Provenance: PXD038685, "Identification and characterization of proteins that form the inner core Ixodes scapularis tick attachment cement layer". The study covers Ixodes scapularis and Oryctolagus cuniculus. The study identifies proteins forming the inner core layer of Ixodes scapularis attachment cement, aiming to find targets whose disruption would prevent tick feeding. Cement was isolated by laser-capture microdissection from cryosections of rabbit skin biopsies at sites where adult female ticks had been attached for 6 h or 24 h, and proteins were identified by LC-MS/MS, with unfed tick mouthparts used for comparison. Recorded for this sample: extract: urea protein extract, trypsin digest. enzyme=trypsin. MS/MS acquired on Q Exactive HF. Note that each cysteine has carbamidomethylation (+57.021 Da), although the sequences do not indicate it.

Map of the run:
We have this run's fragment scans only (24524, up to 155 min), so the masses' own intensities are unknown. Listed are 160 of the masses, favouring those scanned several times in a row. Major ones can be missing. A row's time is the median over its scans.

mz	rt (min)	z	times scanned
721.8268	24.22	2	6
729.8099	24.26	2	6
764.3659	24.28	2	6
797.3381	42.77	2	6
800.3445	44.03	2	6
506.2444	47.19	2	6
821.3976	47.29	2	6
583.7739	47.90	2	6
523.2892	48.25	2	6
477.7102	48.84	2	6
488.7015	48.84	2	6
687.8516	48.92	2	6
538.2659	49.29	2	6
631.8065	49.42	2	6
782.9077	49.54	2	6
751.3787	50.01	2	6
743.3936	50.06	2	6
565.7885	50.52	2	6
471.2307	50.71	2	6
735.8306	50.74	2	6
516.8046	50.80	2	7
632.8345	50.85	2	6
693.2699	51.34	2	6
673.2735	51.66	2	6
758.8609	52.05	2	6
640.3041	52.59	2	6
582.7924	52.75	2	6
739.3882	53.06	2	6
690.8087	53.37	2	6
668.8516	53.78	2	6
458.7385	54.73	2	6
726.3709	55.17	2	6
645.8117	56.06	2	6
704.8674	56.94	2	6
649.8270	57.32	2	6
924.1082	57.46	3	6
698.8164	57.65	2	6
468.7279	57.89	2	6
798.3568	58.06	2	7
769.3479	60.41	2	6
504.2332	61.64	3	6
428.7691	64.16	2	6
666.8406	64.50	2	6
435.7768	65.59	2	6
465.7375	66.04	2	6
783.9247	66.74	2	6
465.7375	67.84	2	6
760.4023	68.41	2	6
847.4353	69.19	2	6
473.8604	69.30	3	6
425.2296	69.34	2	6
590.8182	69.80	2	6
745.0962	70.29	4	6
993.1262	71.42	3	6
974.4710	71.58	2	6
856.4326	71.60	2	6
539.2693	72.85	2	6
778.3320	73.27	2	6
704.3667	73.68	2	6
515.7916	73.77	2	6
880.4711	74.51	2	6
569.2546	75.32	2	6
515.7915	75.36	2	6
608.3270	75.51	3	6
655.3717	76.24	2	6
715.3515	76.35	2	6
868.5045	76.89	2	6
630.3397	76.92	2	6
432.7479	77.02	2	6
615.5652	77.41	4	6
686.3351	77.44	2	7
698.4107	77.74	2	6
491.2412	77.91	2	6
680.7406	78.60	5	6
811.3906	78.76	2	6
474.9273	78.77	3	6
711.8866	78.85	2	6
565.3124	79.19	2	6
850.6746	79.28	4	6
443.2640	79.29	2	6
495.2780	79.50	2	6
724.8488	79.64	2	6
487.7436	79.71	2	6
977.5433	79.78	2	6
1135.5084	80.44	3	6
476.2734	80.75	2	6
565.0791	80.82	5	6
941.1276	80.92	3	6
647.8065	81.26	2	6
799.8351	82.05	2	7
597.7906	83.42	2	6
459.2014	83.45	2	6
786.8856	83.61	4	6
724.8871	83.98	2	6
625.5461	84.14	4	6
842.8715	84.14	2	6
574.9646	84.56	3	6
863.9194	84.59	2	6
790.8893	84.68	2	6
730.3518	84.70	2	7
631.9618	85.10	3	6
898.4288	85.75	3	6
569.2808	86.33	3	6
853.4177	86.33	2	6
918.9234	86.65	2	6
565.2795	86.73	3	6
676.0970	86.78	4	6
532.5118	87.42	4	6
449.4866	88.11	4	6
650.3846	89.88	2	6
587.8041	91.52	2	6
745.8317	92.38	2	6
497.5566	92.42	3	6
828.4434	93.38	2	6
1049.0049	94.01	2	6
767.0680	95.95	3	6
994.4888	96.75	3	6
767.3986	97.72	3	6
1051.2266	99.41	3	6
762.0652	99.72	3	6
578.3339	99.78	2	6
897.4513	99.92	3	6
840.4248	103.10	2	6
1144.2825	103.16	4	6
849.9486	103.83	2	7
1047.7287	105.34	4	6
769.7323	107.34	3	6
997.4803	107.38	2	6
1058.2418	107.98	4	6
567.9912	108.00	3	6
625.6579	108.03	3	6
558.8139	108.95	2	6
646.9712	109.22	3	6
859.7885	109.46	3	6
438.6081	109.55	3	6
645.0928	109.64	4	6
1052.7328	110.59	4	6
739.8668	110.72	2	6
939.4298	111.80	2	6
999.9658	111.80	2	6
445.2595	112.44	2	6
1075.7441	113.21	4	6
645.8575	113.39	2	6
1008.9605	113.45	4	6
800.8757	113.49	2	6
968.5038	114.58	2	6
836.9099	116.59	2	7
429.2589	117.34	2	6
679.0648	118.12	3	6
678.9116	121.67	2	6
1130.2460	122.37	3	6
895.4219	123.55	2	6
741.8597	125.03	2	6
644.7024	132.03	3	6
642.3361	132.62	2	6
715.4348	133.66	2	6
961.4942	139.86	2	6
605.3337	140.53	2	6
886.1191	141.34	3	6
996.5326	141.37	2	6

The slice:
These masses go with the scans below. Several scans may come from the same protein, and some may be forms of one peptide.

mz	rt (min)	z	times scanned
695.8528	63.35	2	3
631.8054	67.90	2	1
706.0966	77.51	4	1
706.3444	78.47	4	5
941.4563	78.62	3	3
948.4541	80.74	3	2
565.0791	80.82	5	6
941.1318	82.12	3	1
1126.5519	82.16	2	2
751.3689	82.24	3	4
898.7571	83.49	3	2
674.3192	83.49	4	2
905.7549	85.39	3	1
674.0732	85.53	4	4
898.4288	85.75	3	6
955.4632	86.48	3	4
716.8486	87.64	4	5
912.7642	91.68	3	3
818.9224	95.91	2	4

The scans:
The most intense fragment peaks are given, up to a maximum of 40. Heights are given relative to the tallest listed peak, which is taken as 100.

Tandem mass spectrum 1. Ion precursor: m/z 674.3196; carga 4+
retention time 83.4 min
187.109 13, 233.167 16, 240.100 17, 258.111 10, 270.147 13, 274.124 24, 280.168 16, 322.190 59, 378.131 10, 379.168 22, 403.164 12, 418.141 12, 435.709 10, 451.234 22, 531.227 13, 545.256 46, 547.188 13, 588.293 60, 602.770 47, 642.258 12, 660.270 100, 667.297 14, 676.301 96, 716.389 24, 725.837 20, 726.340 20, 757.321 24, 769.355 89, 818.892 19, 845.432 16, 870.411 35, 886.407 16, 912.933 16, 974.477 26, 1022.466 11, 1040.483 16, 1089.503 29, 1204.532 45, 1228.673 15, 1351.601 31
Candidates, best first:
  LCEQEPLSTVSVFN[Deamidated]DEEKHEFR (99%)
From: Ricinusin, putative (IscW_ISCW023901, B7QMQ5)
Peaks accounted for: int VS = 187.109, int EQ-H2O = 240.100, int EQ = 258.111, b2+ = 274.124, y2+ = 322.190, int FN[Deamidated]D = 378.131, b3+ = 403.164, int CEQ = 418.141, y3+ = 451.234, b4+ = 531.227, y8++ = 545.256, int CEQE = 547.188, y4+ = 588.293, y9++ = 602.770, b5-H2O+ = 642.258, b5+ = 660.270, y10-H2O++ = 667.297, y10++ = 676.301, y5+ = 716.389, y11++ = 725.837, y11++ 13C = 726.340, b6+ = 757.321, y12++ = 769.355, y13++ = 818.892, y6+ = 845.432, b7+ = 870.411, y15++ = 912.933, y7+ = 974.477, b9-H2O+ = 1040.483, y8+ = 1089.503, y9+ = 1204.532, y10+ = 1351.601

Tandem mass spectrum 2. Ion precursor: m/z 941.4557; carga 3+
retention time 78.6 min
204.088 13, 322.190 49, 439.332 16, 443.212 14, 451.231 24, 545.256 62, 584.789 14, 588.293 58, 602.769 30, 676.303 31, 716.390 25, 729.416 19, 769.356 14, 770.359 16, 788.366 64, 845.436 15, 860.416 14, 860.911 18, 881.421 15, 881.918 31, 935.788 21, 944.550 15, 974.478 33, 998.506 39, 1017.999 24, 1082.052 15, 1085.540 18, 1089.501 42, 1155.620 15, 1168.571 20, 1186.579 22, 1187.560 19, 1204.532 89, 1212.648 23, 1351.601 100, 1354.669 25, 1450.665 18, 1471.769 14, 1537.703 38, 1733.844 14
Relative to scan 1, the neutral mass is about 128.10 Da heavier. The peaks in common include scan 1's y7+, y8+, y8++, y9+, y9++, y10+, y10++ and y12++. Moved by the same mass: scan 1's b5+ to 788.366 (b6+ here), b7+ to 998.506 (b8+ here).
Candidates, best first:
  KLCEQEPLSTVSVFN[Deamidated]DEEKHEFR (99%)
From: Ricinusin, putative (IscW_ISCW023901, B7QMQ5)
Peaks accounted for: y2+ = 322.190, b7++ = 443.212, y3+ = 451.231, y8++ = 545.256, b10-H2O++ = 584.789, y4+ = 588.293, y9++ = 602.769, y10++ = 676.303, y5+ = 716.390, y12++ = 769.356, b6-H2O+ = 770.359, b6+ = 788.366, y6+ = 845.436, y14-H2O++ = 860.416, y14-NH3++ = 860.911, parent-NH3+++ = 935.788, y7+ = 974.478, b8+ = 998.506, y17++ = 1017.999, b9+ = 1085.540, y8+ = 1089.501, b10-H2O+ = 1168.571, b10+ = 1186.579, y9+ = 1204.532, y10+ = 1351.601, b12-H2O+ = 1354.669, y11+ = 1450.665, b13+ = 1471.769, y12+ = 1537.703, b15+ = 1733.844

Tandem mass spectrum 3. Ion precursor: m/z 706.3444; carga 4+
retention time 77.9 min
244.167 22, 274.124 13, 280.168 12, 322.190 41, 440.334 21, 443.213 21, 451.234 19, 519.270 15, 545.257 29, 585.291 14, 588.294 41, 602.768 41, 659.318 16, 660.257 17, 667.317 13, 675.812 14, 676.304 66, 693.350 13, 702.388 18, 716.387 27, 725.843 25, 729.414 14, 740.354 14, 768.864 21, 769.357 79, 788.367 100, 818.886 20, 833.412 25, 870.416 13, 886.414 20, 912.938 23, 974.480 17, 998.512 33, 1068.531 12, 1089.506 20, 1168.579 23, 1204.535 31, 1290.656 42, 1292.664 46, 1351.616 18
Same neutral mass as scan 2, in a different charge state. Recurring here: that scan's y7+, y8+, y8++, y9+, y9++, y10+, y10++ and y12++.
Candidates, best first:
  KLCEQEPLSTVSVFN[Deamidated]DEEKHEFR (99%)
From: Ricinusin, putative (IscW_ISCW023901, B7QMQ5)
Peaks accounted for: int LC = 274.124, y2+ = 322.190, b7++ = 443.213, y3+ = 451.234, y8++ = 545.257, b10-NH3++ = 585.291, y4+ = 588.294, y9++ = 602.768, b5+ = 659.318, y10++ = 676.304, y5+ = 716.387, y11++ = 725.843, y12++ = 769.357, b6+ = 788.367, y13++ = 818.886, y15++ = 912.938, y7+ = 974.480, b8+ = 998.512, y8+ = 1089.506, b10-H2O+ = 1168.579, y9+ = 1204.535, y10+ = 1351.616

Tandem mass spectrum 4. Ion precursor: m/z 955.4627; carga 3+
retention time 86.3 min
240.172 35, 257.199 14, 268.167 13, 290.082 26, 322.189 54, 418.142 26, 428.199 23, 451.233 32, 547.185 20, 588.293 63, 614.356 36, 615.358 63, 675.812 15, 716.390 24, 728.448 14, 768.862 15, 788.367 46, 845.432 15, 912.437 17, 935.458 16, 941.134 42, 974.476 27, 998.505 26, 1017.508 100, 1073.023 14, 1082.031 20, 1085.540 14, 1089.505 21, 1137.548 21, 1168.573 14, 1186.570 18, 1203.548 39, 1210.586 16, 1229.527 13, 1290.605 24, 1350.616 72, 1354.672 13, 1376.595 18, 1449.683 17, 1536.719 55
Compared with scan 3, this peptide measures about 42.02 Da heavier. The peaks in common include scan 3's y2+, y3+, y4+, y5+, y7+ and y8+.
Candidates, best first:
  [Carbamyl]-KLCEQEPLSTVSVFNDEEKHEFR (80%)
  K[Carbamyl]LCEQEPLSTVSVFNDEEKHEFR (10%)
The fragments leave the site open.
From: Ricinusin, putative (IscW_ISCW023901, B7QMQ5)
Peaks accounted for (top candidate): a2+ = 257.199, b2-NH3+ = 268.167, int CE = 290.082, y2+ = 322.189, int CEQ = 418.142, b3-NH3+ = 428.199, y3+ = 451.233, int CEQE = 547.185, y4+ = 588.293, y10++ = 675.812, y5+ = 716.390, y12++ = 768.862, y6+ = 845.432, y15++ = 912.437, y7+ = 974.476, y17++ = 1017.508, y18-H2O++ = 1073.023, y18++ = 1082.031, y8+ = 1089.505, y19-NH3++ = 1137.548, y9+ = 1203.548, y20++ = 1210.586, y21++ = 1290.605, y10+ = 1350.616, y11+ = 1449.683, y12+ = 1536.719

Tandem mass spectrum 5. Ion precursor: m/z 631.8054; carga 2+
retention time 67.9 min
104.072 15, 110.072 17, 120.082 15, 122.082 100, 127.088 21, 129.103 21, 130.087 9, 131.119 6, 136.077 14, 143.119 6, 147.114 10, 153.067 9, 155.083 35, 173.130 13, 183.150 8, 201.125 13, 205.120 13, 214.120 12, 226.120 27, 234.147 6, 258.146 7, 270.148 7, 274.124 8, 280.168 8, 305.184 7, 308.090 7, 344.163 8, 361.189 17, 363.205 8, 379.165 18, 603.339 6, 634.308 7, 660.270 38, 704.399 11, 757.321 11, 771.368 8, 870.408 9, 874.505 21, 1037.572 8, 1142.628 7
Relative to scan 1, this peptide measures about 1431.65 Da lighter. Recurring here: that scan's b2+, b5+, b6+ and b7+.
Candidates, best first:
  LCEQEPLSTVS (85%)
  other (15%)
From: Ricinusin, putative (IscW_ISCW023901, B7QMQ5)
Peaks accounted for: y2+ = 205.120, b2+ = 274.124, y6+ = 603.339, b5+ = 660.270, b6+ = 757.321, b7+ = 870.408

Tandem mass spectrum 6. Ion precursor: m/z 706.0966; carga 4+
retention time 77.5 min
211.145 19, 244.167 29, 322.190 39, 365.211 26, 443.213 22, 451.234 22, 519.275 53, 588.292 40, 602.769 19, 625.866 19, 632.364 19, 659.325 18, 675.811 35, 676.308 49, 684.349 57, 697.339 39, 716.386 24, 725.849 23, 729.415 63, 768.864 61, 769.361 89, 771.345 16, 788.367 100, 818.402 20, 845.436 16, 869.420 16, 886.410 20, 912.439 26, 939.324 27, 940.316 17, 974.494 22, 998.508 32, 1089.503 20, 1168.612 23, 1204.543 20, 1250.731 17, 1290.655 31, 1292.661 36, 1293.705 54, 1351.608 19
Relative to scan 2, this peptide measures about 0.99 Da lighter. The peaks in common include scan 2's b7++, b8+, y2+, y3+, y4+, y5+, y6+ and y8+. Moved by the same mass, divided by the ion's charge: scan 2's y10++ to 675.811, y12++ to 768.864.
Candidates, best first:
  KLCEQEPLSTVSVFNDEEKHEFR (99%)
From: Ricinusin, putative (IscW_ISCW023901, B7QMQ5)
Peaks accounted for: y2+ = 322.190, b7++ = 443.213, y3+ = 451.234, y4+ = 588.292, b5+ = 659.325, y10++ = 675.811, y10++ 13C = 676.308, y5+ = 716.386, y12++ = 768.864, y12++ 13C = 769.361, b6-NH3+ = 771.345, b6+ = 788.367, y13++ = 818.402, y6+ = 845.436, y15++ = 912.439, b8+ = 998.508, y8+ = 1089.503

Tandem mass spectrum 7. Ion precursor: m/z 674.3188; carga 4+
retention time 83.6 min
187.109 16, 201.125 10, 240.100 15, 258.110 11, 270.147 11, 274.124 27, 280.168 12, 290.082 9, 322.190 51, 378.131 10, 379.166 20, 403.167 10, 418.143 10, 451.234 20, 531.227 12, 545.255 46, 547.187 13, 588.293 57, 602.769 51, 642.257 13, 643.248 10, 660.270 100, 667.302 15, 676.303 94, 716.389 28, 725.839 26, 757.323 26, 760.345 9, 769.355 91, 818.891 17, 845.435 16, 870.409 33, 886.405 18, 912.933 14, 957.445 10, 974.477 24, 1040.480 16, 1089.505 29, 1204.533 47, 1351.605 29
The same precursor as scan 1 and at about the same time. Recurring here: scan 1's y9+, y9++, y10+, y10++, y11++, y12++, y13++ and y15++.
Candidates, best first:
  LCEQEPLSTVSVFN[Deamidated]DEEKHEFR (99%)
From: Ricinusin, putative (IscW_ISCW023901, B7QMQ5)
Peaks accounted for: int VS = 187.109, int LS = 201.125, int EQ-H2O = 240.100, int EQ = 258.110, b2+ = 274.124, int CE = 290.082, y2+ = 322.190, int FN[Deamidated]D = 378.131, b3+ = 403.167, int CEQ = 418.143, y3+ = 451.234, b4+ = 531.227, y8++ = 545.255, int CEQE = 547.187, y4+ = 588.293, y9++ = 602.769, b5-H2O+ = 642.257, b5-NH3+ = 643.248, b5+ = 660.270, y10-H2O++ = 667.302, y10++ = 676.303, y5+ = 716.389, y11++ = 725.839, b6+ = 757.323, y12-H2O++ = 760.345, y12++ = 769.355, y13++ = 818.891, y6+ = 845.435, b7+ = 870.409, y15++ = 912.933, b8+ = 957.445, y7+ = 974.477, b9-H2O+ = 1040.480, y8+ = 1089.505, y9+ = 1204.533, y10+ = 1351.605

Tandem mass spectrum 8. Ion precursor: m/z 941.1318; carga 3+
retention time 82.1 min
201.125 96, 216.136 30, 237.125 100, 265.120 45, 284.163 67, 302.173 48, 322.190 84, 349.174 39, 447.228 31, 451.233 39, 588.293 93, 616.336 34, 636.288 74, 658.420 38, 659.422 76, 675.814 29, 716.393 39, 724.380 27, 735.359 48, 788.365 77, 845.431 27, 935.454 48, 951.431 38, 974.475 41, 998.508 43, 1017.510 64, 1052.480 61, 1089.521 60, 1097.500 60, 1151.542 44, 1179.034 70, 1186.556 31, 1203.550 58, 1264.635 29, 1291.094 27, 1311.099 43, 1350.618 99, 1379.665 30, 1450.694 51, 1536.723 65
Same neutral mass as scan 6, in a different charge state, but 5 min later. Recurring here: that scan's b6+, b8+, y2+, y3+, y4+, y5+, y6+ and y10++.
Candidates, best first:
  KLCEQEPLSTVSVFNDEEKHEFR (99%)
From: Ricinusin, putative (IscW_ISCW023901, B7QMQ5)
Peaks accounted for: int LST-H2O = 284.163, int LST = 302.173, y2+ = 322.190, y3+ = 451.233, y4+ = 588.293, y10++ = 675.814, y5+ = 716.393, b6+ = 788.365, y6+ = 845.431, parent-NH3+++ = 935.454, y7+ = 974.475, b8+ = 998.508, y17++ = 1017.510, y9+ = 1203.550, y10+ = 1350.618, y12+ = 1536.723

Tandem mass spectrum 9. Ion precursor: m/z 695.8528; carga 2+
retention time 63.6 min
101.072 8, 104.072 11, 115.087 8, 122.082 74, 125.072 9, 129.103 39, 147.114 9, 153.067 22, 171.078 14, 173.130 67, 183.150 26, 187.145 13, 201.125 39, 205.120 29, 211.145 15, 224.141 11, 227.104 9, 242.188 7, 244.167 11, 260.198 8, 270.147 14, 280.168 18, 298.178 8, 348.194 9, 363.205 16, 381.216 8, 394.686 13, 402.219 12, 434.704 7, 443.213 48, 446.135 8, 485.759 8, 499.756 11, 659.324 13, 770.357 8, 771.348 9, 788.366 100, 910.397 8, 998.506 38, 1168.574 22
Relative to scan 5, the neutral mass is about 128.09 Da heavier. Shared peaks include that scan's y2+. Moved by the same mass: scan 5's b2+ to 402.219 (b3+ here), b5+ to 788.366 (b6+ here), b7+ to 998.506 (b8+ here).
Candidates, best first:
  KLCEQEPLSTVS (99%)
From: Ricinusin, putative (IscW_ISCW023901, B7QMQ5)
Peaks accounted for: immonium Q = 101.072, y2+ = 205.120, b2+ = 242.188, int PLS-H2O = 280.168, int PLS = 298.178, b6++ = 394.686, b3+ = 402.219, b7-NH3++ = 434.704, b7++ = 443.213, b8++ = 499.756, b5+ = 659.324, b6-H2O+ = 770.357, b6+ = 788.366, b8+ = 998.506, b10-H2O+ = 1168.574

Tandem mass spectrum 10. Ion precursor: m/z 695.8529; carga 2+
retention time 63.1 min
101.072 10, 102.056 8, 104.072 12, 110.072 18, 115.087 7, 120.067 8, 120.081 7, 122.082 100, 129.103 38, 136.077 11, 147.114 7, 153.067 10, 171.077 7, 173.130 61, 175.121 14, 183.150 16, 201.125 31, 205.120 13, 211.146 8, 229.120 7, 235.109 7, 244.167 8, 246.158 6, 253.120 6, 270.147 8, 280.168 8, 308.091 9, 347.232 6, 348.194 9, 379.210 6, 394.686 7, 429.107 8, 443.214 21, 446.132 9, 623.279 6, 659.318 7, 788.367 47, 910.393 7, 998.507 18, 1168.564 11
Same precursor as scan 9. Shared peaks include that scan's b5+, b6+, b6++, b7++, b8+ and y2+.
Candidates, best first:
  KLCEQEPLSTVS (90%)
From: Ricinusin, putative (IscW_ISCW023901, B7QMQ5)
Peaks accounted for: immonium Q = 101.072, immonium E = 102.056, y2+ = 205.120, b6++ = 394.686, b7++ = 443.214, b5+ = 659.318, b6+ = 788.367, b8+ = 998.507, b10-H2O+ = 1168.564

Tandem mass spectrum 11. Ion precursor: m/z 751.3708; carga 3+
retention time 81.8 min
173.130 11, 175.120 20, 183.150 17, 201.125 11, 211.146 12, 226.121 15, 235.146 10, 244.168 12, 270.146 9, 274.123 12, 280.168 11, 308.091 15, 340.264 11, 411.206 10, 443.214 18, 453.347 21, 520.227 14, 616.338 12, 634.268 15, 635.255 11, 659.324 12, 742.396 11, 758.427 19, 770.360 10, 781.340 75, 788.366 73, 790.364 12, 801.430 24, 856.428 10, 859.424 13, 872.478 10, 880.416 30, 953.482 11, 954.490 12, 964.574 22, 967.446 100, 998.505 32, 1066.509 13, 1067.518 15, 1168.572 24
Relative to scan 6, this peptide measures about 569.27 Da lighter. Shared peaks include scan 6's b5+, b6+, b7++ and b8+. Moved by the same mass: scan 6's y8+ to 520.227 (y4+ here).
Candidates, best first:
  KLCEQEPLSTVSVFNDEEK (99%)
From: Ricinusin, putative (IscW_ISCW023901, B7QMQ5)
Peaks accounted for: int LS-CO = 173.130, int PL-CO = 183.150, int LS = 201.125, int PL = 211.146, int LC = 274.123, b7++ = 443.214, y4+ = 520.227, y5+ = 634.268, b5+ = 659.324, b6-H2O+ = 770.360, y6+ = 781.340, b6+ = 788.366, y7+ = 880.416, y8+ = 967.446, b8+ = 998.505, y9+ = 1066.509, b9-H2O+ = 1067.518, b10-H2O+ = 1168.572

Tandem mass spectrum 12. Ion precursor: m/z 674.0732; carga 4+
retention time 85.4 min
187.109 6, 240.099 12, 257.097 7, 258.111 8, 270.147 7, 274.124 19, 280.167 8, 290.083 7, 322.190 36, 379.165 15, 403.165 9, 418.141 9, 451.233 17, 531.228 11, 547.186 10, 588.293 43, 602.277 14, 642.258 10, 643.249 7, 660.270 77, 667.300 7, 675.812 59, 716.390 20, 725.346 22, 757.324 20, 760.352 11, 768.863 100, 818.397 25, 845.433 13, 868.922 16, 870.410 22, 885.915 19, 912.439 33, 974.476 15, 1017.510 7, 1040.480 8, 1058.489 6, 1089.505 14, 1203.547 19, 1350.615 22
Relative to scan 7, the neutral mass is about 0.98 Da lighter. The peaks in common include that scan's b7+, y2+, y3+, y4+, y5+, y6+, y7+ and y8+. Shifted by that mass, divided by the ion's charge: scan 7's y9+ to 1203.547, y9++ to 602.277, y10+ to 1350.615, y10++ to 675.812, y11++ to 725.346.
Candidates, best first:
  LCEQEPLSTVSVFNDEEKHEFR (99%)
From: Ricinusin, putative (IscW_ISCW023901, B7QMQ5)
Peaks accounted for: int VS = 187.109, int EQ-H2O = 240.099, int EQ = 258.111, b2+ = 274.124, int CE = 290.083, y2+ = 322.190, b3+ = 403.165, int CEQ = 418.141, y3+ = 451.233, b4+ = 531.228, int CEQE = 547.186, y4+ = 588.293, y9++ = 602.277, b5-H2O+ = 642.258, b5-NH3+ = 643.249, b5+ = 660.270, y10-NH3++ = 667.300, y10++ = 675.812, y5+ = 716.390, y11++ = 725.346, b6+ = 757.324, y12-NH3++ = 760.352, y12++ = 768.863, y13++ = 818.397, y6+ = 845.433, y14++ = 868.922, b7+ = 870.410, y15++ = 912.439, y7+ = 974.476, y17++ = 1017.510, b9-H2O+ = 1040.480, b9+ = 1058.489, y8+ = 1089.505, y9+ = 1203.547, y10+ = 1350.615

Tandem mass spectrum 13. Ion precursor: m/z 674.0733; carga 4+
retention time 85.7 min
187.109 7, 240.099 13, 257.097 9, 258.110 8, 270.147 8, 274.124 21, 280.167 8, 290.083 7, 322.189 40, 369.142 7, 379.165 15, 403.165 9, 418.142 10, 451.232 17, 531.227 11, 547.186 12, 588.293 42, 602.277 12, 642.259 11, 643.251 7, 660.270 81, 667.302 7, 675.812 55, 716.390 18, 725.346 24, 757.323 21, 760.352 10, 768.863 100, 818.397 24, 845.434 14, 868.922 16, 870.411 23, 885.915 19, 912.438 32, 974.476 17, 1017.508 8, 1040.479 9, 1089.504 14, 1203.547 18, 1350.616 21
The same precursor as scan 12 and at about the same time. Shared peaks include that scan's y10+, y10++, y11++, y12++, y13++, y14++, y15++ and y17++.
Candidates, best first:
  LCEQEPLSTVSVFNDEEKHEFR (99%)
From: Ricinusin, putative (IscW_ISCW023901, B7QMQ5)
Peaks accounted for: int VS = 187.109, int EQ-H2O = 240.099, int EQ = 258.110, b2+ = 274.124, int CE = 290.083, y2+ = 322.189, b3+ = 403.165, int CEQ = 418.142, y3+ = 451.232, b4+ = 531.227, int CEQE = 547.186, y4+ = 588.293, y9++ = 602.277, b5-H2O+ = 642.259, b5+ = 660.270, y10-NH3++ = 667.302, y10++ = 675.812, y5+ = 716.390, y11++ = 725.346, b6+ = 757.323, y12-NH3++ = 760.352, y12++ = 768.863, y13++ = 818.397, y6+ = 845.434, y14++ = 868.922, b7+ = 870.411, y15++ = 912.438, y7+ = 974.476, y17++ = 1017.508, b9-H2O+ = 1040.479, y8+ = 1089.504, y9+ = 1203.547, y10+ = 1350.616

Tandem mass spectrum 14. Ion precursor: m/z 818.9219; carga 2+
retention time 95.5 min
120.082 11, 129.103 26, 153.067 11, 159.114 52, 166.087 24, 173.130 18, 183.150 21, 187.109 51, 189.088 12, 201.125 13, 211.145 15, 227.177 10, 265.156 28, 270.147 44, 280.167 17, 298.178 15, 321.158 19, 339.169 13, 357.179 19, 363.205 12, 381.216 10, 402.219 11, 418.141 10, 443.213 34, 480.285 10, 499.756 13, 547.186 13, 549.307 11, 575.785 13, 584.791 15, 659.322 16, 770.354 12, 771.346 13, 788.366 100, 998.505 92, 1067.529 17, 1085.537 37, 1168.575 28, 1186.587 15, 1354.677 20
Against scan 10, the neutral mass is about 246.14 Da heavier. The peaks in common include scan 10's b5+, b6+, b7++ and b8+.
Candidates, best first:
  KLCEQEPLSTVSVF (99%)
From: Ricinusin, putative (IscW_ISCW023901, B7QMQ5)
Peaks accounted for: immonium F = 120.082, int VS-CO = 159.114, y1+ = 166.087, int LS-CO = 173.130, int PL-CO = 183.150, int VS = 187.109, int ST = 189.088, int LS = 201.125, int PL = 211.145, y2+ = 265.156, int PLS-H2O = 280.167, int PLS = 298.178, b3+ = 402.219, int CEQ = 418.141, b7++ = 443.213, b8++ = 499.756, int CEQE = 547.186, b10-H2O++ = 584.791, b5+ = 659.322, b6-H2O+ = 770.354, b6-NH3+ = 771.346, b6+ = 788.366, b8+ = 998.505, b9-H2O+ = 1067.529, b9+ = 1085.537, b10-H2O+ = 1168.575, b10+ = 1186.587, b12-H2O+ = 1354.677

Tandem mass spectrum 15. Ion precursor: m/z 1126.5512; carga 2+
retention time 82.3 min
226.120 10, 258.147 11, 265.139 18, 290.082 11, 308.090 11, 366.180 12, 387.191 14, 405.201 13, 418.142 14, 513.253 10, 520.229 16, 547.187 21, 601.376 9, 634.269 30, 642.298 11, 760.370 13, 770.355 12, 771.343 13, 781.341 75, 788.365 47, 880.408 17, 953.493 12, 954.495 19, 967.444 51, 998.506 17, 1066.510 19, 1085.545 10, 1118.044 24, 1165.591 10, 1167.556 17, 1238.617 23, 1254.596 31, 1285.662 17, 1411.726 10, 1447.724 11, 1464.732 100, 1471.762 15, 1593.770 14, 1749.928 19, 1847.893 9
Same neutral mass as scan 11, in a different charge state. The peaks in common include scan 11's b6+, b8+, y4+, y5+, y6+, y7+, y8+ and y9+.
Candidates, best first:
  KLCEQEPLSTVSVFNDEEK (99%)
From: Ricinusin, putative (IscW_ISCW023901, B7QMQ5)
Peaks accounted for: y2-H2O+ = 258.147, int CE = 290.082, y3-H2O+ = 387.191, y3+ = 405.201, int CEQ = 418.142, b4-H2O+ = 513.253, y4+ = 520.229, int CEQE = 547.187, y5+ = 634.269, b5-NH3+ = 642.298, a6+ = 760.370, b6-H2O+ = 770.355, b6-NH3+ = 771.343, y6+ = 781.341, b6+ = 788.365, y7+ = 880.408, y8+ = 967.444, b8+ = 998.506, y9+ = 1066.510, b9+ = 1085.545, parent-NH3++ = 1118.044, y10+ = 1167.556, y11+ = 1254.596, b11+ = 1285.662, y13-NH3+ = 1447.724, y13+ = 1464.732, b13+ = 1471.762, y14+ = 1593.770, b16+ = 1847.893

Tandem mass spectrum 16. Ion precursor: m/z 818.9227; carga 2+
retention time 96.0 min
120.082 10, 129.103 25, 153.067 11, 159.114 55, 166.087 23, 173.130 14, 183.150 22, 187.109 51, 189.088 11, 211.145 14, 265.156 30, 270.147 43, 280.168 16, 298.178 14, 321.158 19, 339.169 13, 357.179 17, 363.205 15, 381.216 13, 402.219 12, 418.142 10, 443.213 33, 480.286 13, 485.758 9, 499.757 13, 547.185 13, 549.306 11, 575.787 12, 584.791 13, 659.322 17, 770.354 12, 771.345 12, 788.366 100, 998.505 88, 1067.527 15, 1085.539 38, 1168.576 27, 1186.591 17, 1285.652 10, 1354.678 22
Same precursor as scan 14. Recurring here: that scan's b6+, b7++, b8+, b8++, b9+, b10+, y1+ and y2+.
Candidates, best first:
  KLCEQEPLSTVSVF (99%)
From: Ricinusin, putative (IscW_ISCW023901, B7QMQ5)
Peaks accounted for: immonium F = 120.082, int VS-CO = 159.114, y1+ = 166.087, int PL-CO = 183.150, int VS = 187.109, int ST = 189.088, int PL = 211.145, y2+ = 265.156, int PLS-H2O = 280.168, int PLS = 298.178, b3+ = 402.219, int CEQ = 418.142, b7++ = 443.213, b8++ = 499.757, int CEQE = 547.185, b10-H2O++ = 584.791, b5+ = 659.322, b6-H2O+ = 770.354, b6-NH3+ = 771.345, b6+ = 788.366, b8+ = 998.505, b9-H2O+ = 1067.527, b9+ = 1085.539, b10-H2O+ = 1168.576, b10+ = 1186.591, b11+ = 1285.652, b12-H2O+ = 1354.678

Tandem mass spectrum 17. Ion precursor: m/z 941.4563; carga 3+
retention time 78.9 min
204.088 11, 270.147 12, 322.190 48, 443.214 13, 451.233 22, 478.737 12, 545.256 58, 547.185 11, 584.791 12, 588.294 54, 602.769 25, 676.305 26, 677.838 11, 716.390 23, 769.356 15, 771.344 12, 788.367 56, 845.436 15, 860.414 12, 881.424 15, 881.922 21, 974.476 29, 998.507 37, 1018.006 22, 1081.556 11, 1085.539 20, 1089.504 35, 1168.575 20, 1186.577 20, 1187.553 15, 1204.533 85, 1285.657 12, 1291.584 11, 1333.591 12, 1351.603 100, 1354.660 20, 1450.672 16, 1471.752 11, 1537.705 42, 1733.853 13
Same neutral mass as scan 3, in a different charge state. Recurring here: scan 3's y7+, y8+, y8++, y9+, y9++, y10+, y10++ and y12++.
Candidates, best first:
  KLCEQEPLSTVSVFN[Deamidated]DEEKHEFR (99%)
From: Ricinusin, putative (IscW_ISCW023901, B7QMQ5)
Peaks accounted for: y2+ = 322.190, b7++ = 443.214, y3+ = 451.233, y7-H2O++ = 478.737, y8++ = 545.256, int CEQE = 547.185, b10-H2O++ = 584.791, y4+ = 588.294, y9++ = 602.769, y10++ = 676.305, b12-H2O++ = 677.838, y5+ = 716.390, y12++ = 769.356, b6-NH3+ = 771.344, b6+ = 788.367, y6+ = 845.436, y14-H2O++ = 860.414, y7+ = 974.476, b8+ = 998.507, y17++ = 1018.006, b9+ = 1085.539, y8+ = 1089.504, b10-H2O+ = 1168.575, b10+ = 1186.577, y9+ = 1204.533, b11+ = 1285.657, y10-H2O+ = 1333.591, y10+ = 1351.603, y11+ = 1450.672, b13+ = 1471.752, y12+ = 1537.705, b15+ = 1733.853

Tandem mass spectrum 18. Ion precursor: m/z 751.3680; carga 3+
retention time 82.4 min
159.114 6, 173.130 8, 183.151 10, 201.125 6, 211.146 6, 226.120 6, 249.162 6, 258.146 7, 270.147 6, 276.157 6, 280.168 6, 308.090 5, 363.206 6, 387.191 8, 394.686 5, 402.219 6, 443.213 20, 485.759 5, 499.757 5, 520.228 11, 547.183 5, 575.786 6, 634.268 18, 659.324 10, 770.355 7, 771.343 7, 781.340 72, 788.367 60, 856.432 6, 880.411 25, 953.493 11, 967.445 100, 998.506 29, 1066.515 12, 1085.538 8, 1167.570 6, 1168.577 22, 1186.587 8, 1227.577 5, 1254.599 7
Same neutral mass as scan 15, in a different charge state and at about the same time. The peaks in common include scan 15's y4+, y5+, y6+, y7+, y8+, y9+, y10+ and y11+.
Candidates, best first:
  KLCEQEPLSTVSVFNDEEK (99%)
From: Ricinusin, putative (IscW_ISCW023901, B7QMQ5)
Peaks accounted for: int LS-CO = 173.130, int PL-CO = 183.151, int LS = 201.125, int PL = 211.146, y2-H2O+ = 258.146, y2+ = 276.157, y3-H2O+ = 387.191, b6++ = 394.686, b3+ = 402.219, b7++ = 443.213, b8++ = 499.757, y4+ = 520.228, int CEQE = 547.183, y5+ = 634.268, b5+ = 659.324, b6-H2O+ = 770.355, b6-NH3+ = 771.343, y6+ = 781.340, b6+ = 788.367, y7+ = 880.411, y8+ = 967.445, b8+ = 998.506, y9+ = 1066.515, b9+ = 1085.538, y10+ = 1167.570, b10-H2O+ = 1168.577, b10+ = 1186.587, y11+ = 1254.599

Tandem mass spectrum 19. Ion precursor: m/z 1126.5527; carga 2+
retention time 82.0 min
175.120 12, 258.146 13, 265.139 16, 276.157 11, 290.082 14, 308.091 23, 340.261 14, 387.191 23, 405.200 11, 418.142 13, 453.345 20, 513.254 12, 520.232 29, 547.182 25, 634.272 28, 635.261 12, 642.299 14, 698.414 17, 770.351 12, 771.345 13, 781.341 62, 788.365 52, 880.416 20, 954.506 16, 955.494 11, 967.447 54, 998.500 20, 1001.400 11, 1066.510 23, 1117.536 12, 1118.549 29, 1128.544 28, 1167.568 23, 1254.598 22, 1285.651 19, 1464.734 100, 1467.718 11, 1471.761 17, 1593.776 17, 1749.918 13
Same neutral mass as scan 11, at another charge and at about the same time. The peaks in common include that scan's b6+, b8+, y4+, y5+, y6+, y7+, y8+ and y9+.
Candidates, best first:
  KLCEQEPLSTVSVFNDEEK (99%)
From: Ricinusin, putative (IscW_ISCW023901, B7QMQ5)
Peaks accounted for: y2-H2O+ = 258.146, y2+ = 276.157, int CE = 290.082, y3-H2O+ = 387.191, y3+ = 405.200, int CEQ = 418.142, b4-H2O+ = 513.254, y4+ = 520.232, int CEQE = 547.182, y5+ = 634.272, b5-NH3+ = 642.299, b6-H2O+ = 770.351, b6-NH3+ = 771.345, y6+ = 781.341, b6+ = 788.365, y7+ = 880.416, y8+ = 967.447, b8+ = 998.500, y9+ = 1066.510, parent-H2O++ = 1117.536, y10+ = 1167.568, y11+ = 1254.598, b11+ = 1285.651, y13+ = 1464.734, b13+ = 1471.761, y14+ = 1593.776

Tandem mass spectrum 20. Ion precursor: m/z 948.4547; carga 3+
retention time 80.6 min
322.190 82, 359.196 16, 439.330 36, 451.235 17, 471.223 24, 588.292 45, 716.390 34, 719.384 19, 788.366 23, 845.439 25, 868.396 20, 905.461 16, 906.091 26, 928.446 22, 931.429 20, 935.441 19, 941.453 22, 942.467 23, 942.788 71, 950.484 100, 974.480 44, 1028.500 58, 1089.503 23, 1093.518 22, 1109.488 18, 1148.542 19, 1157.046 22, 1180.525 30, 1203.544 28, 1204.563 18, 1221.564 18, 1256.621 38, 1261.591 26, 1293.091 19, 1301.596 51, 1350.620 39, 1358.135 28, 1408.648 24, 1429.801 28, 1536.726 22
Candidates, best first: unknown

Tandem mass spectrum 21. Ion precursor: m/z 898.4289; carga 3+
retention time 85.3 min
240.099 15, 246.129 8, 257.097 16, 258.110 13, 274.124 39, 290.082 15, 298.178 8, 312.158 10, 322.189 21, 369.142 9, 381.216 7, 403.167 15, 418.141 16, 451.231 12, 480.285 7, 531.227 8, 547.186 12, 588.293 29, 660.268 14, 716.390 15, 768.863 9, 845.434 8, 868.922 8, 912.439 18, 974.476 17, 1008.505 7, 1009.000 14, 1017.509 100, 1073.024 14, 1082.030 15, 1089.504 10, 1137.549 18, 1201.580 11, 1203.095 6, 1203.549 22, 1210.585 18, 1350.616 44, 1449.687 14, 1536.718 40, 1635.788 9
Same neutral mass as scan 13, in a different charge state and at about the same time. The peaks in common include scan 13's y7+, y8+, y9+, y10+, y12++, y14++, y15++ and y17++.
Candidates, best first:
  LCEQEPLSTVSVFNDEEKHEFR (99%)
From: Ricinusin, putative (IscW_ISCW023901, B7QMQ5)
Peaks accounted for: int EQ-H2O = 240.099, a2+ = 246.129, int EQ = 258.110, b2+ = 274.124, int CE = 290.082, int PLS = 298.178, y2+ = 322.189, b3+ = 403.167, int CEQ = 418.141, y3+ = 451.231, b4+ = 531.227, int CEQE = 547.186, y4+ = 588.293, b5+ = 660.268, y5+ = 716.390, y12++ = 768.863, y6+ = 845.434, y14++ = 868.922, y15++ = 912.439, y7+ = 974.476, y17-H2O++ = 1008.505, y17-NH3++ = 1009.000, y17++ = 1017.509, y18-H2O++ = 1073.024, y18++ = 1082.030, y8+ = 1089.504, y19-NH3++ = 1137.549, y20-H2O++ = 1201.580, y9+ = 1203.549, y20++ = 1210.585, y10+ = 1350.616, y11+ = 1449.687, y12+ = 1536.718, y13+ = 1635.788

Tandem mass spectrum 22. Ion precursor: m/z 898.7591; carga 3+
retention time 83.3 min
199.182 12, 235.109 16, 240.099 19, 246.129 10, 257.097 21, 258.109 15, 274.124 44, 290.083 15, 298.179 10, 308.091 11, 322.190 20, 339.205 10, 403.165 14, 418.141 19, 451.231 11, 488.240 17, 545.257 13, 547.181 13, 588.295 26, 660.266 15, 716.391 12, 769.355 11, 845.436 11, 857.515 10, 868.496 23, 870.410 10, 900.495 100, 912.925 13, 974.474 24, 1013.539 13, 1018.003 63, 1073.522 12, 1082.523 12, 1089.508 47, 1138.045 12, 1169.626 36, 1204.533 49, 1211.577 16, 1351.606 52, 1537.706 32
Same neutral mass as scan 1, in a different charge state and at about the same time. The peaks in common include scan 1's y6+, y7+, y8+, y8++, y9+, y10+, y12++ and y15++.
Candidates, best first:
  LCEQEPLSTVSVFN[Deamidated]DEEKHEFR (99%)
From: Ricinusin, putative (IscW_ISCW023901, B7QMQ5)
Peaks accounted for: int EQ-H2O = 240.099, a2+ = 246.129, int EQ = 258.109, b2+ = 274.124, int CE = 290.083, int PLS = 298.179, y2+ = 322.190, b3+ = 403.165, int CEQ = 418.141, y3+ = 451.231, y8++ = 545.257, y4+ = 588.295, b5+ = 660.266, y5+ = 716.391, y12++ = 769.355, y6+ = 845.436, b7+ = 870.410, y15++ = 912.925, y7+ = 974.474, y17++ = 1018.003, y18-H2O++ = 1073.522, y18++ = 1082.523, y8+ = 1089.508, y19-NH3++ = 1138.045, y9+ = 1204.533, y10+ = 1351.606, y12+ = 1537.706

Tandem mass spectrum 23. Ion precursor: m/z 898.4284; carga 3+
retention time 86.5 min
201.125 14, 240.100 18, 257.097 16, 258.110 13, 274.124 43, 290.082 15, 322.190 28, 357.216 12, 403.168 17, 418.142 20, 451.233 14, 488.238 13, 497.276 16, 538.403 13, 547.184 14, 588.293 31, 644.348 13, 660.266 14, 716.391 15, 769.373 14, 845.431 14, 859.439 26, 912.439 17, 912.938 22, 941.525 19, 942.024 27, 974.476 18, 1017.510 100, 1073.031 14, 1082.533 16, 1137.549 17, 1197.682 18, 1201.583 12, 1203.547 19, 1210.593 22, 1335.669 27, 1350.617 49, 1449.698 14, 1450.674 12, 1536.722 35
The same neutral mass as scan 12, at another charge. Recurring here: that scan's y4+, y5+, y6+, y7+, y9+, y10+, y15++ and y17++.
Candidates, best first:
  LCEQEPLSTVSVFNDEEKHEFR (99%)
From: Ricinusin, putative (IscW_ISCW023901, B7QMQ5)
Peaks accounted for: int LS = 201.125, int EQ-H2O = 240.100, int EQ = 258.110, b2+ = 274.124, int CE = 290.082, y2+ = 322.190, b3+ = 403.168, int CEQ = 418.142, y3+ = 451.233, int CEQE = 547.184, y4+ = 588.293, b5+ = 660.266, y5+ = 716.391, y6+ = 845.431, y15++ = 912.439, y15++ 13C = 912.938, y7+ = 974.476, y17++ = 1017.510, y18-H2O++ = 1073.031, y19-NH3++ = 1137.549, y20-H2O++ = 1201.583, y9+ = 1203.547, y10+ = 1350.617, y11+ = 1449.698, y12+ = 1536.722

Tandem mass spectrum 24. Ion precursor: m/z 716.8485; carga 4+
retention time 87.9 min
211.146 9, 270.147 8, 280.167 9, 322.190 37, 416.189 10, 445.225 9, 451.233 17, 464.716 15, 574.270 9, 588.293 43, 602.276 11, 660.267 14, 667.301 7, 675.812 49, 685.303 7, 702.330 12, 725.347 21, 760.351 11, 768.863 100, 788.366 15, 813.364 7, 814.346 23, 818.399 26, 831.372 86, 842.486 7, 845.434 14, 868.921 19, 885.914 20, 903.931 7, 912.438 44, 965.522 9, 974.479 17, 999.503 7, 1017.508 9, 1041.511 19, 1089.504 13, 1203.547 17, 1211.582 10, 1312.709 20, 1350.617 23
Relative to scan 8, the neutral mass is about 42.99 Da heavier. Recurring here: scan 8's y3+, y4+, y6+, y7+, y9+, y10+, y10++ and y17++. Moved by the same mass: that scan's b6+ to 831.372, b8+ to 1041.511.
Candidates, best first:
  [Carbamyl]-KLCEQEPLSTVSVFNDEEKHEFR (90%)
From: Ricinusin, putative (IscW_ISCW023901, B7QMQ5)
Peaks accounted for: int PL = 211.146, y2+ = 322.190, b6++ = 416.189, b3+ = 445.225, y3+ = 451.233, b7++ = 464.716, b4+ = 574.270, y4+ = 588.293, y9++ = 602.276, y10-NH3++ = 667.301, y10++ = 675.812, b5-NH3+ = 685.303, b5+ = 702.330, y11++ = 725.347, y12-NH3++ = 760.351, y12++ = 768.863, b6-H2O+ = 813.364, b6-NH3+ = 814.346, y13++ = 818.399, b6+ = 831.372, y6+ = 845.434, y14++ = 868.921, y15-NH3++ = 903.931, y15++ = 912.438, y7+ = 974.479, y17++ = 1017.508, b8+ = 1041.511, y8+ = 1089.504, y9+ = 1203.547, b10-H2O+ = 1211.582, y10+ = 1350.617

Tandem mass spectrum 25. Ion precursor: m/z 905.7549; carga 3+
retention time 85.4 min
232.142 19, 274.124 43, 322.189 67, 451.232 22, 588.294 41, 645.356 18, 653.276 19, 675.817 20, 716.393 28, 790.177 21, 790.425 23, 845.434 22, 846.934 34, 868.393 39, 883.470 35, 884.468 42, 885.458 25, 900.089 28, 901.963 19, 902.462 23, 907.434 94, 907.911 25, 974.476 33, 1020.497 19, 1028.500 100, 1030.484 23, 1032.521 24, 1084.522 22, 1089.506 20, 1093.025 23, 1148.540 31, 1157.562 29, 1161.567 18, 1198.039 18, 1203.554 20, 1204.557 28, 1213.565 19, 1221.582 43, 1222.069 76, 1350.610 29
Candidates, best first: no reliable match

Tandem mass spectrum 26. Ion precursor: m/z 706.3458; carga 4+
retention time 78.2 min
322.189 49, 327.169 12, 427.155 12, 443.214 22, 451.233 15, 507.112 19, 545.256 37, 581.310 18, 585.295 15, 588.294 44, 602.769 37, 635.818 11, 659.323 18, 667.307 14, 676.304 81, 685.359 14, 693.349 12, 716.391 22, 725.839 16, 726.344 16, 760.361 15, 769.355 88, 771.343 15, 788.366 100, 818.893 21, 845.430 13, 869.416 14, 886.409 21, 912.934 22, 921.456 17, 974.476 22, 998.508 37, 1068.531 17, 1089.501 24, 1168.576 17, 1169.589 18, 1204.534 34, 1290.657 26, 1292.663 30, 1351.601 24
Same precursor as scan 3 and at about the same time. Recurring here: scan 3's y9+, y9++, y10+, y10++, y11++, y12++, y13++ and y15++.
Candidates, best first:
  KLCEQEPLSTVSVFN[Deamidated]DEEKHEFR (99%)
From: Ricinusin, putative (IscW_ISCW023901, B7QMQ5)
Peaks accounted for: y2+ = 322.189, b7++ = 443.214, y3+ = 451.233, y8++ = 545.256, y4+ = 588.294, y9++ = 602.769, b5+ = 659.323, y10++ = 676.304, y5+ = 716.391, y11++ = 725.839, y11++ 13C = 726.344, y12++ = 769.355, b6-NH3+ = 771.343, b6+ = 788.366, y13++ = 818.893, y6+ = 845.430, y14++ = 869.416, y15++ = 912.934, y7+ = 974.476, b8+ = 998.508, y8+ = 1089.501, b10-H2O+ = 1168.576, b10-H2O+ 13C = 1169.589, y9+ = 1204.534, y10+ = 1351.601

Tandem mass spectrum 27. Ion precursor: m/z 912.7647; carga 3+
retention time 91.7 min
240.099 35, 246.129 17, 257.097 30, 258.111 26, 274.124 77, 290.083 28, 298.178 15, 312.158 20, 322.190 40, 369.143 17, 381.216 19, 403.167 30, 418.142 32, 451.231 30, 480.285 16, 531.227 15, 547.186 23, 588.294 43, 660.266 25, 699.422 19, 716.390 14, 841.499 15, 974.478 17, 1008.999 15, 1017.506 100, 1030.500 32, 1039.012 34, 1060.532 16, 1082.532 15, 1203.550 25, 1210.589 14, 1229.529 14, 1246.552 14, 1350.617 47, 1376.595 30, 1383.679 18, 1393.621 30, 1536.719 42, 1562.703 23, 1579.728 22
Candidates, best first: none found

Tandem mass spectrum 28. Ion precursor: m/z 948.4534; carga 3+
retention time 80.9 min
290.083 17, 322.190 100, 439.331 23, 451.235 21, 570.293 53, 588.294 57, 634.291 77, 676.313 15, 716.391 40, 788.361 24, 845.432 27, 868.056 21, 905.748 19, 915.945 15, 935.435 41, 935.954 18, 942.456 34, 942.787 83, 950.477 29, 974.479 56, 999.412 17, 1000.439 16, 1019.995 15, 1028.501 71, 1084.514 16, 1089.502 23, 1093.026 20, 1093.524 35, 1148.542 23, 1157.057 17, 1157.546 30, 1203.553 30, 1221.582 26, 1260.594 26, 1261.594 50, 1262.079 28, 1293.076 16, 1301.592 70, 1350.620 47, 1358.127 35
Candidates, best first: no peptide assigned

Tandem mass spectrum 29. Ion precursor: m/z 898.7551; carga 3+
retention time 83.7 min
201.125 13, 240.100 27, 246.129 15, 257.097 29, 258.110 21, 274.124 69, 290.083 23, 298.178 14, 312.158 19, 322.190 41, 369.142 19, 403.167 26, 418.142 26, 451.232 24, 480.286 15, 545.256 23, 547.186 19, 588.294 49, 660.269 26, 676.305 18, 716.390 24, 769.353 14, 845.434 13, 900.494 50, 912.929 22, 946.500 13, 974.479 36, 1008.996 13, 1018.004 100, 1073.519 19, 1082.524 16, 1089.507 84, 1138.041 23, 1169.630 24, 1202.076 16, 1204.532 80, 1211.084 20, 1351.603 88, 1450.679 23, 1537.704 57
Same neutral mass as scan 7, in a different charge state and at about the same time. Recurring here: that scan's y7+, y8+, y8++, y9+, y10+, y10++, y12++ and y15++.
Candidates, best first:
  LCEQEPLSTVSVFN[Deamidated]DEEKHEFR (99%)
From: Ricinusin, putative (IscW_ISCW023901, B7QMQ5)
Peaks accounted for: int LS = 201.125, int EQ-H2O = 240.100, a2+ = 246.129, int EQ = 258.110, b2+ = 274.124, int CE = 290.083, int PLS = 298.178, y2+ = 322.190, b3+ = 403.167, int CEQ = 418.142, y3+ = 451.232, y8++ = 545.256, int CEQE = 547.186, y4+ = 588.294, b5+ = 660.269, y10++ = 676.305, y5+ = 716.390, y12++ = 769.353, y6+ = 845.434, y15++ = 912.929, y7+ = 974.479, y17-H2O++ = 1008.996, y17++ = 1018.004, y18-H2O++ = 1073.519, y18++ = 1082.524, y8+ = 1089.507, y19-NH3++ = 1138.041, y20-H2O++ = 1202.076, y9+ = 1204.532, y20++ = 1211.084, y10+ = 1351.603, y11+ = 1450.679, y12+ = 1537.704

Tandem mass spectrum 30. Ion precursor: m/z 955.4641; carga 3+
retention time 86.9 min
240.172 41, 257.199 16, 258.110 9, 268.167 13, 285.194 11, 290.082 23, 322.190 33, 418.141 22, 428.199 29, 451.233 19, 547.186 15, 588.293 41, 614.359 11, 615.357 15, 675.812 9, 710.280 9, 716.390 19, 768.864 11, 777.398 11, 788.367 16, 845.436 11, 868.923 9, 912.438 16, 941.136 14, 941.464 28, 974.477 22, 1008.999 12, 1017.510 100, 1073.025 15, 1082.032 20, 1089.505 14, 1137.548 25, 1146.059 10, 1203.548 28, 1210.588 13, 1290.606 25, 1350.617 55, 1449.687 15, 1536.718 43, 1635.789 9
The same neutral mass as scan 24, at another charge. Shared peaks include that scan's y8+, y9+, y10+, y10++, y12++, y14++, y15++ and y17++.
Candidates, best first:
  [Carbamyl]-KLCEQEPLSTVSVFNDEEKHEFR (75%)
  K[Carbamyl]LCEQEPLSTVSVFNDEEKHEFR (15%)
The fragments leave the site open.
From: Ricinusin, putative (IscW_ISCW023901, B7QMQ5)
Peaks accounted for (top candidate): a2+ = 257.199, int EQ = 258.110, b2-NH3+ = 268.167, b2+ = 285.194, int CE = 290.082, y2+ = 322.190, int CEQ = 418.141, b3-NH3+ = 428.199, y3+ = 451.233, int CEQE = 547.186, y4+ = 588.293, y10++ = 675.812, y5+ = 716.390, y12++ = 768.864, y6+ = 845.436, y14++ = 868.923, y15++ = 912.438, y7+ = 974.477, y17-NH3++ = 1008.999, y17++ = 1017.510, y18-H2O++ = 1073.025, y18++ = 1082.032, y8+ = 1089.505, y19-NH3++ = 1137.548, y19++ = 1146.059, y9+ = 1203.548, y20++ = 1210.588, y21++ = 1290.606, y10+ = 1350.617, y11+ = 1449.687, y12+ = 1536.718, y13+ = 1635.789

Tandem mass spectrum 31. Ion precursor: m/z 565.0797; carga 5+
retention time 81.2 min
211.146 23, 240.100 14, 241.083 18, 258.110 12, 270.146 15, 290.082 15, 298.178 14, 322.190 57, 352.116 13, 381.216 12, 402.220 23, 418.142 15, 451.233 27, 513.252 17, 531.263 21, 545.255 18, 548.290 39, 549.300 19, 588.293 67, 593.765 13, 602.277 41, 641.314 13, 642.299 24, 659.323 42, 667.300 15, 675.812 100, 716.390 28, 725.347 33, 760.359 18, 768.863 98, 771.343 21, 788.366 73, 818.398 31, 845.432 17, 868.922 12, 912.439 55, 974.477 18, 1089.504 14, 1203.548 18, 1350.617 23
The same neutral mass as scan 6, at another charge, but 4 min later. Recurring here: scan 6's y4+, y5+, y6+, y8+, y10++, y12++, y13++ and y15++.
Candidates, best first:
  KLCEQEPLSTVSVFNDEEKHEFR (99%)
From: Ricinusin, putative (IscW_ISCW023901, B7QMQ5)
Peaks accounted for: int PL = 211.146, int EQ-H2O = 240.100, int EQ = 258.110, int CE = 290.082, int PLS = 298.178, y2+ = 322.190, b3+ = 402.220, int CEQ = 418.142, y3+ = 451.233, b4-H2O+ = 513.252, b4+ = 531.263, y8++ = 545.255, y4+ = 588.293, y9-NH3++ = 593.765, y9++ = 602.277, b5-H2O+ = 641.314, b5-NH3+ = 642.299, b5+ = 659.323, y10-NH3++ = 667.300, y10++ = 675.812, y5+ = 716.390, y11++ = 725.347, y12++ = 768.863, b6-NH3+ = 771.343, b6+ = 788.366, y13++ = 818.398, y6+ = 845.432, y14++ = 868.922, y15++ = 912.439, y7+ = 974.477, y8+ = 1089.504, y9+ = 1203.548, y10+ = 1350.617

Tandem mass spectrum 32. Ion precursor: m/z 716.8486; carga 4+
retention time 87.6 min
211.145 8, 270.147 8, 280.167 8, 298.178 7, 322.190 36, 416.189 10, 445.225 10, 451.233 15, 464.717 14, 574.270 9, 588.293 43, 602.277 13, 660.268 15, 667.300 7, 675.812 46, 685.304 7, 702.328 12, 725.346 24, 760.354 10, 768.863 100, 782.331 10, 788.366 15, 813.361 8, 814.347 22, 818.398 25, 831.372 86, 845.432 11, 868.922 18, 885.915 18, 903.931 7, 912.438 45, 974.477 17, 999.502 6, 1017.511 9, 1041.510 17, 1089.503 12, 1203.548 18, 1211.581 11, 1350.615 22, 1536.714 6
Same precursor as scan 24 and at about the same time. Recurring here: scan 24's y10+, y10++, y11++, y12++, y13++, y14++, y15++ and y17++.
Candidates, best first:
  [Carbamyl]-KLCEQEPLSTVSVFNDEEKHEFR (90%)
From: Ricinusin, putative (IscW_ISCW023901, B7QMQ5)
Peaks accounted for: int PL = 211.145, int PLS-H2O = 280.167, int PLS = 298.178, y2+ = 322.190, b6++ = 416.189, b3+ = 445.225, y3+ = 451.233, b7++ = 464.717, b4+ = 574.270, y4+ = 588.293, y9++ = 602.277, y10-NH3++ = 667.300, y10++ = 675.812, b5-NH3+ = 685.304, b5+ = 702.328, y11++ = 725.346, y12-NH3++ = 760.354, y12++ = 768.863, b6-H2O+ = 813.361, b6-NH3+ = 814.347, y13++ = 818.398, b6+ = 831.372, y6+ = 845.432, y14++ = 868.922, y15-NH3++ = 903.931, y15++ = 912.438, y7+ = 974.477, y17++ = 1017.511, b8+ = 1041.510, y8+ = 1089.503, y9+ = 1203.548, b10-H2O+ = 1211.581, y10+ = 1350.615, y12+ = 1536.714

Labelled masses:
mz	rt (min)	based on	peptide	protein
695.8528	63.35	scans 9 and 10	KLCEQEPLSTVS	Ricinusin, putative (B7QMQ5)
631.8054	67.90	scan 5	LCEQEPLSTVS	Ricinusin, putative (B7QMQ5)
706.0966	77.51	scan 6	KLCEQEPLSTVSVFNDEEKHEFR	Ricinusin, putative (B7QMQ5)
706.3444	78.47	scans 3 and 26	KLCEQEPLSTVSVFN[Deamidated]DEEKHEFR	Ricinusin, putative (B7QMQ5)
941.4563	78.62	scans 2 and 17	KLCEQEPLSTVSVFN[Deamidated]DEEKHEFR	Ricinusin, putative (B7QMQ5)
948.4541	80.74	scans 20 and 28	unknown	-
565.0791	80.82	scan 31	KLCEQEPLSTVSVFNDEEKHEFR	Ricinusin, putative (B7QMQ5)
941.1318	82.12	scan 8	KLCEQEPLSTVSVFNDEEKHEFR	Ricinusin, putative (B7QMQ5)
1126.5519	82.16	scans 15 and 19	KLCEQEPLSTVSVFNDEEK	Ricinusin, putative (B7QMQ5)
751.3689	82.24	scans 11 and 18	KLCEQEPLSTVSVFNDEEK	Ricinusin, putative (B7QMQ5)
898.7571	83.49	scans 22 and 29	LCEQEPLSTVSVFN[Deamidated]DEEKHEFR	Ricinusin, putative (B7QMQ5)
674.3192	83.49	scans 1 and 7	LCEQEPLSTVSVFN[Deamidated]DEEKHEFR	Ricinusin, putative (B7QMQ5)
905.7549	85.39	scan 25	unknown	-
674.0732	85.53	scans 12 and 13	LCEQEPLSTVSVFNDEEKHEFR	Ricinusin, putative (B7QMQ5)
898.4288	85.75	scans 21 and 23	LCEQEPLSTVSVFNDEEKHEFR	Ricinusin, putative (B7QMQ5)
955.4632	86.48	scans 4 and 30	[Carbamyl]-KLCEQEPLSTVSVFNDEEKHEFR (site uncertain)	Ricinusin, putative (B7QMQ5)
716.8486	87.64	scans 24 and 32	[Carbamyl]-KLCEQEPLSTVSVFNDEEKHEFR	Ricinusin, putative (B7QMQ5)
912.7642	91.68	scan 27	unknown	-
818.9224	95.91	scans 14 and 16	KLCEQEPLSTVSVF	Ricinusin, putative (B7QMQ5)

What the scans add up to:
- Scans 1, 2, 3, 4, 5, 6, 7, 8, 9, 10, 11, 12, 13, 14, 15, 16, 17, 18, 19, 21, 22, 23, 24, 26, 29, 30, 31 and 32: 6 peptides of Ricinusin, putative (IscW_ISCW023901, B7QMQ5). These scans cover residues 81-103 of its 124 residues.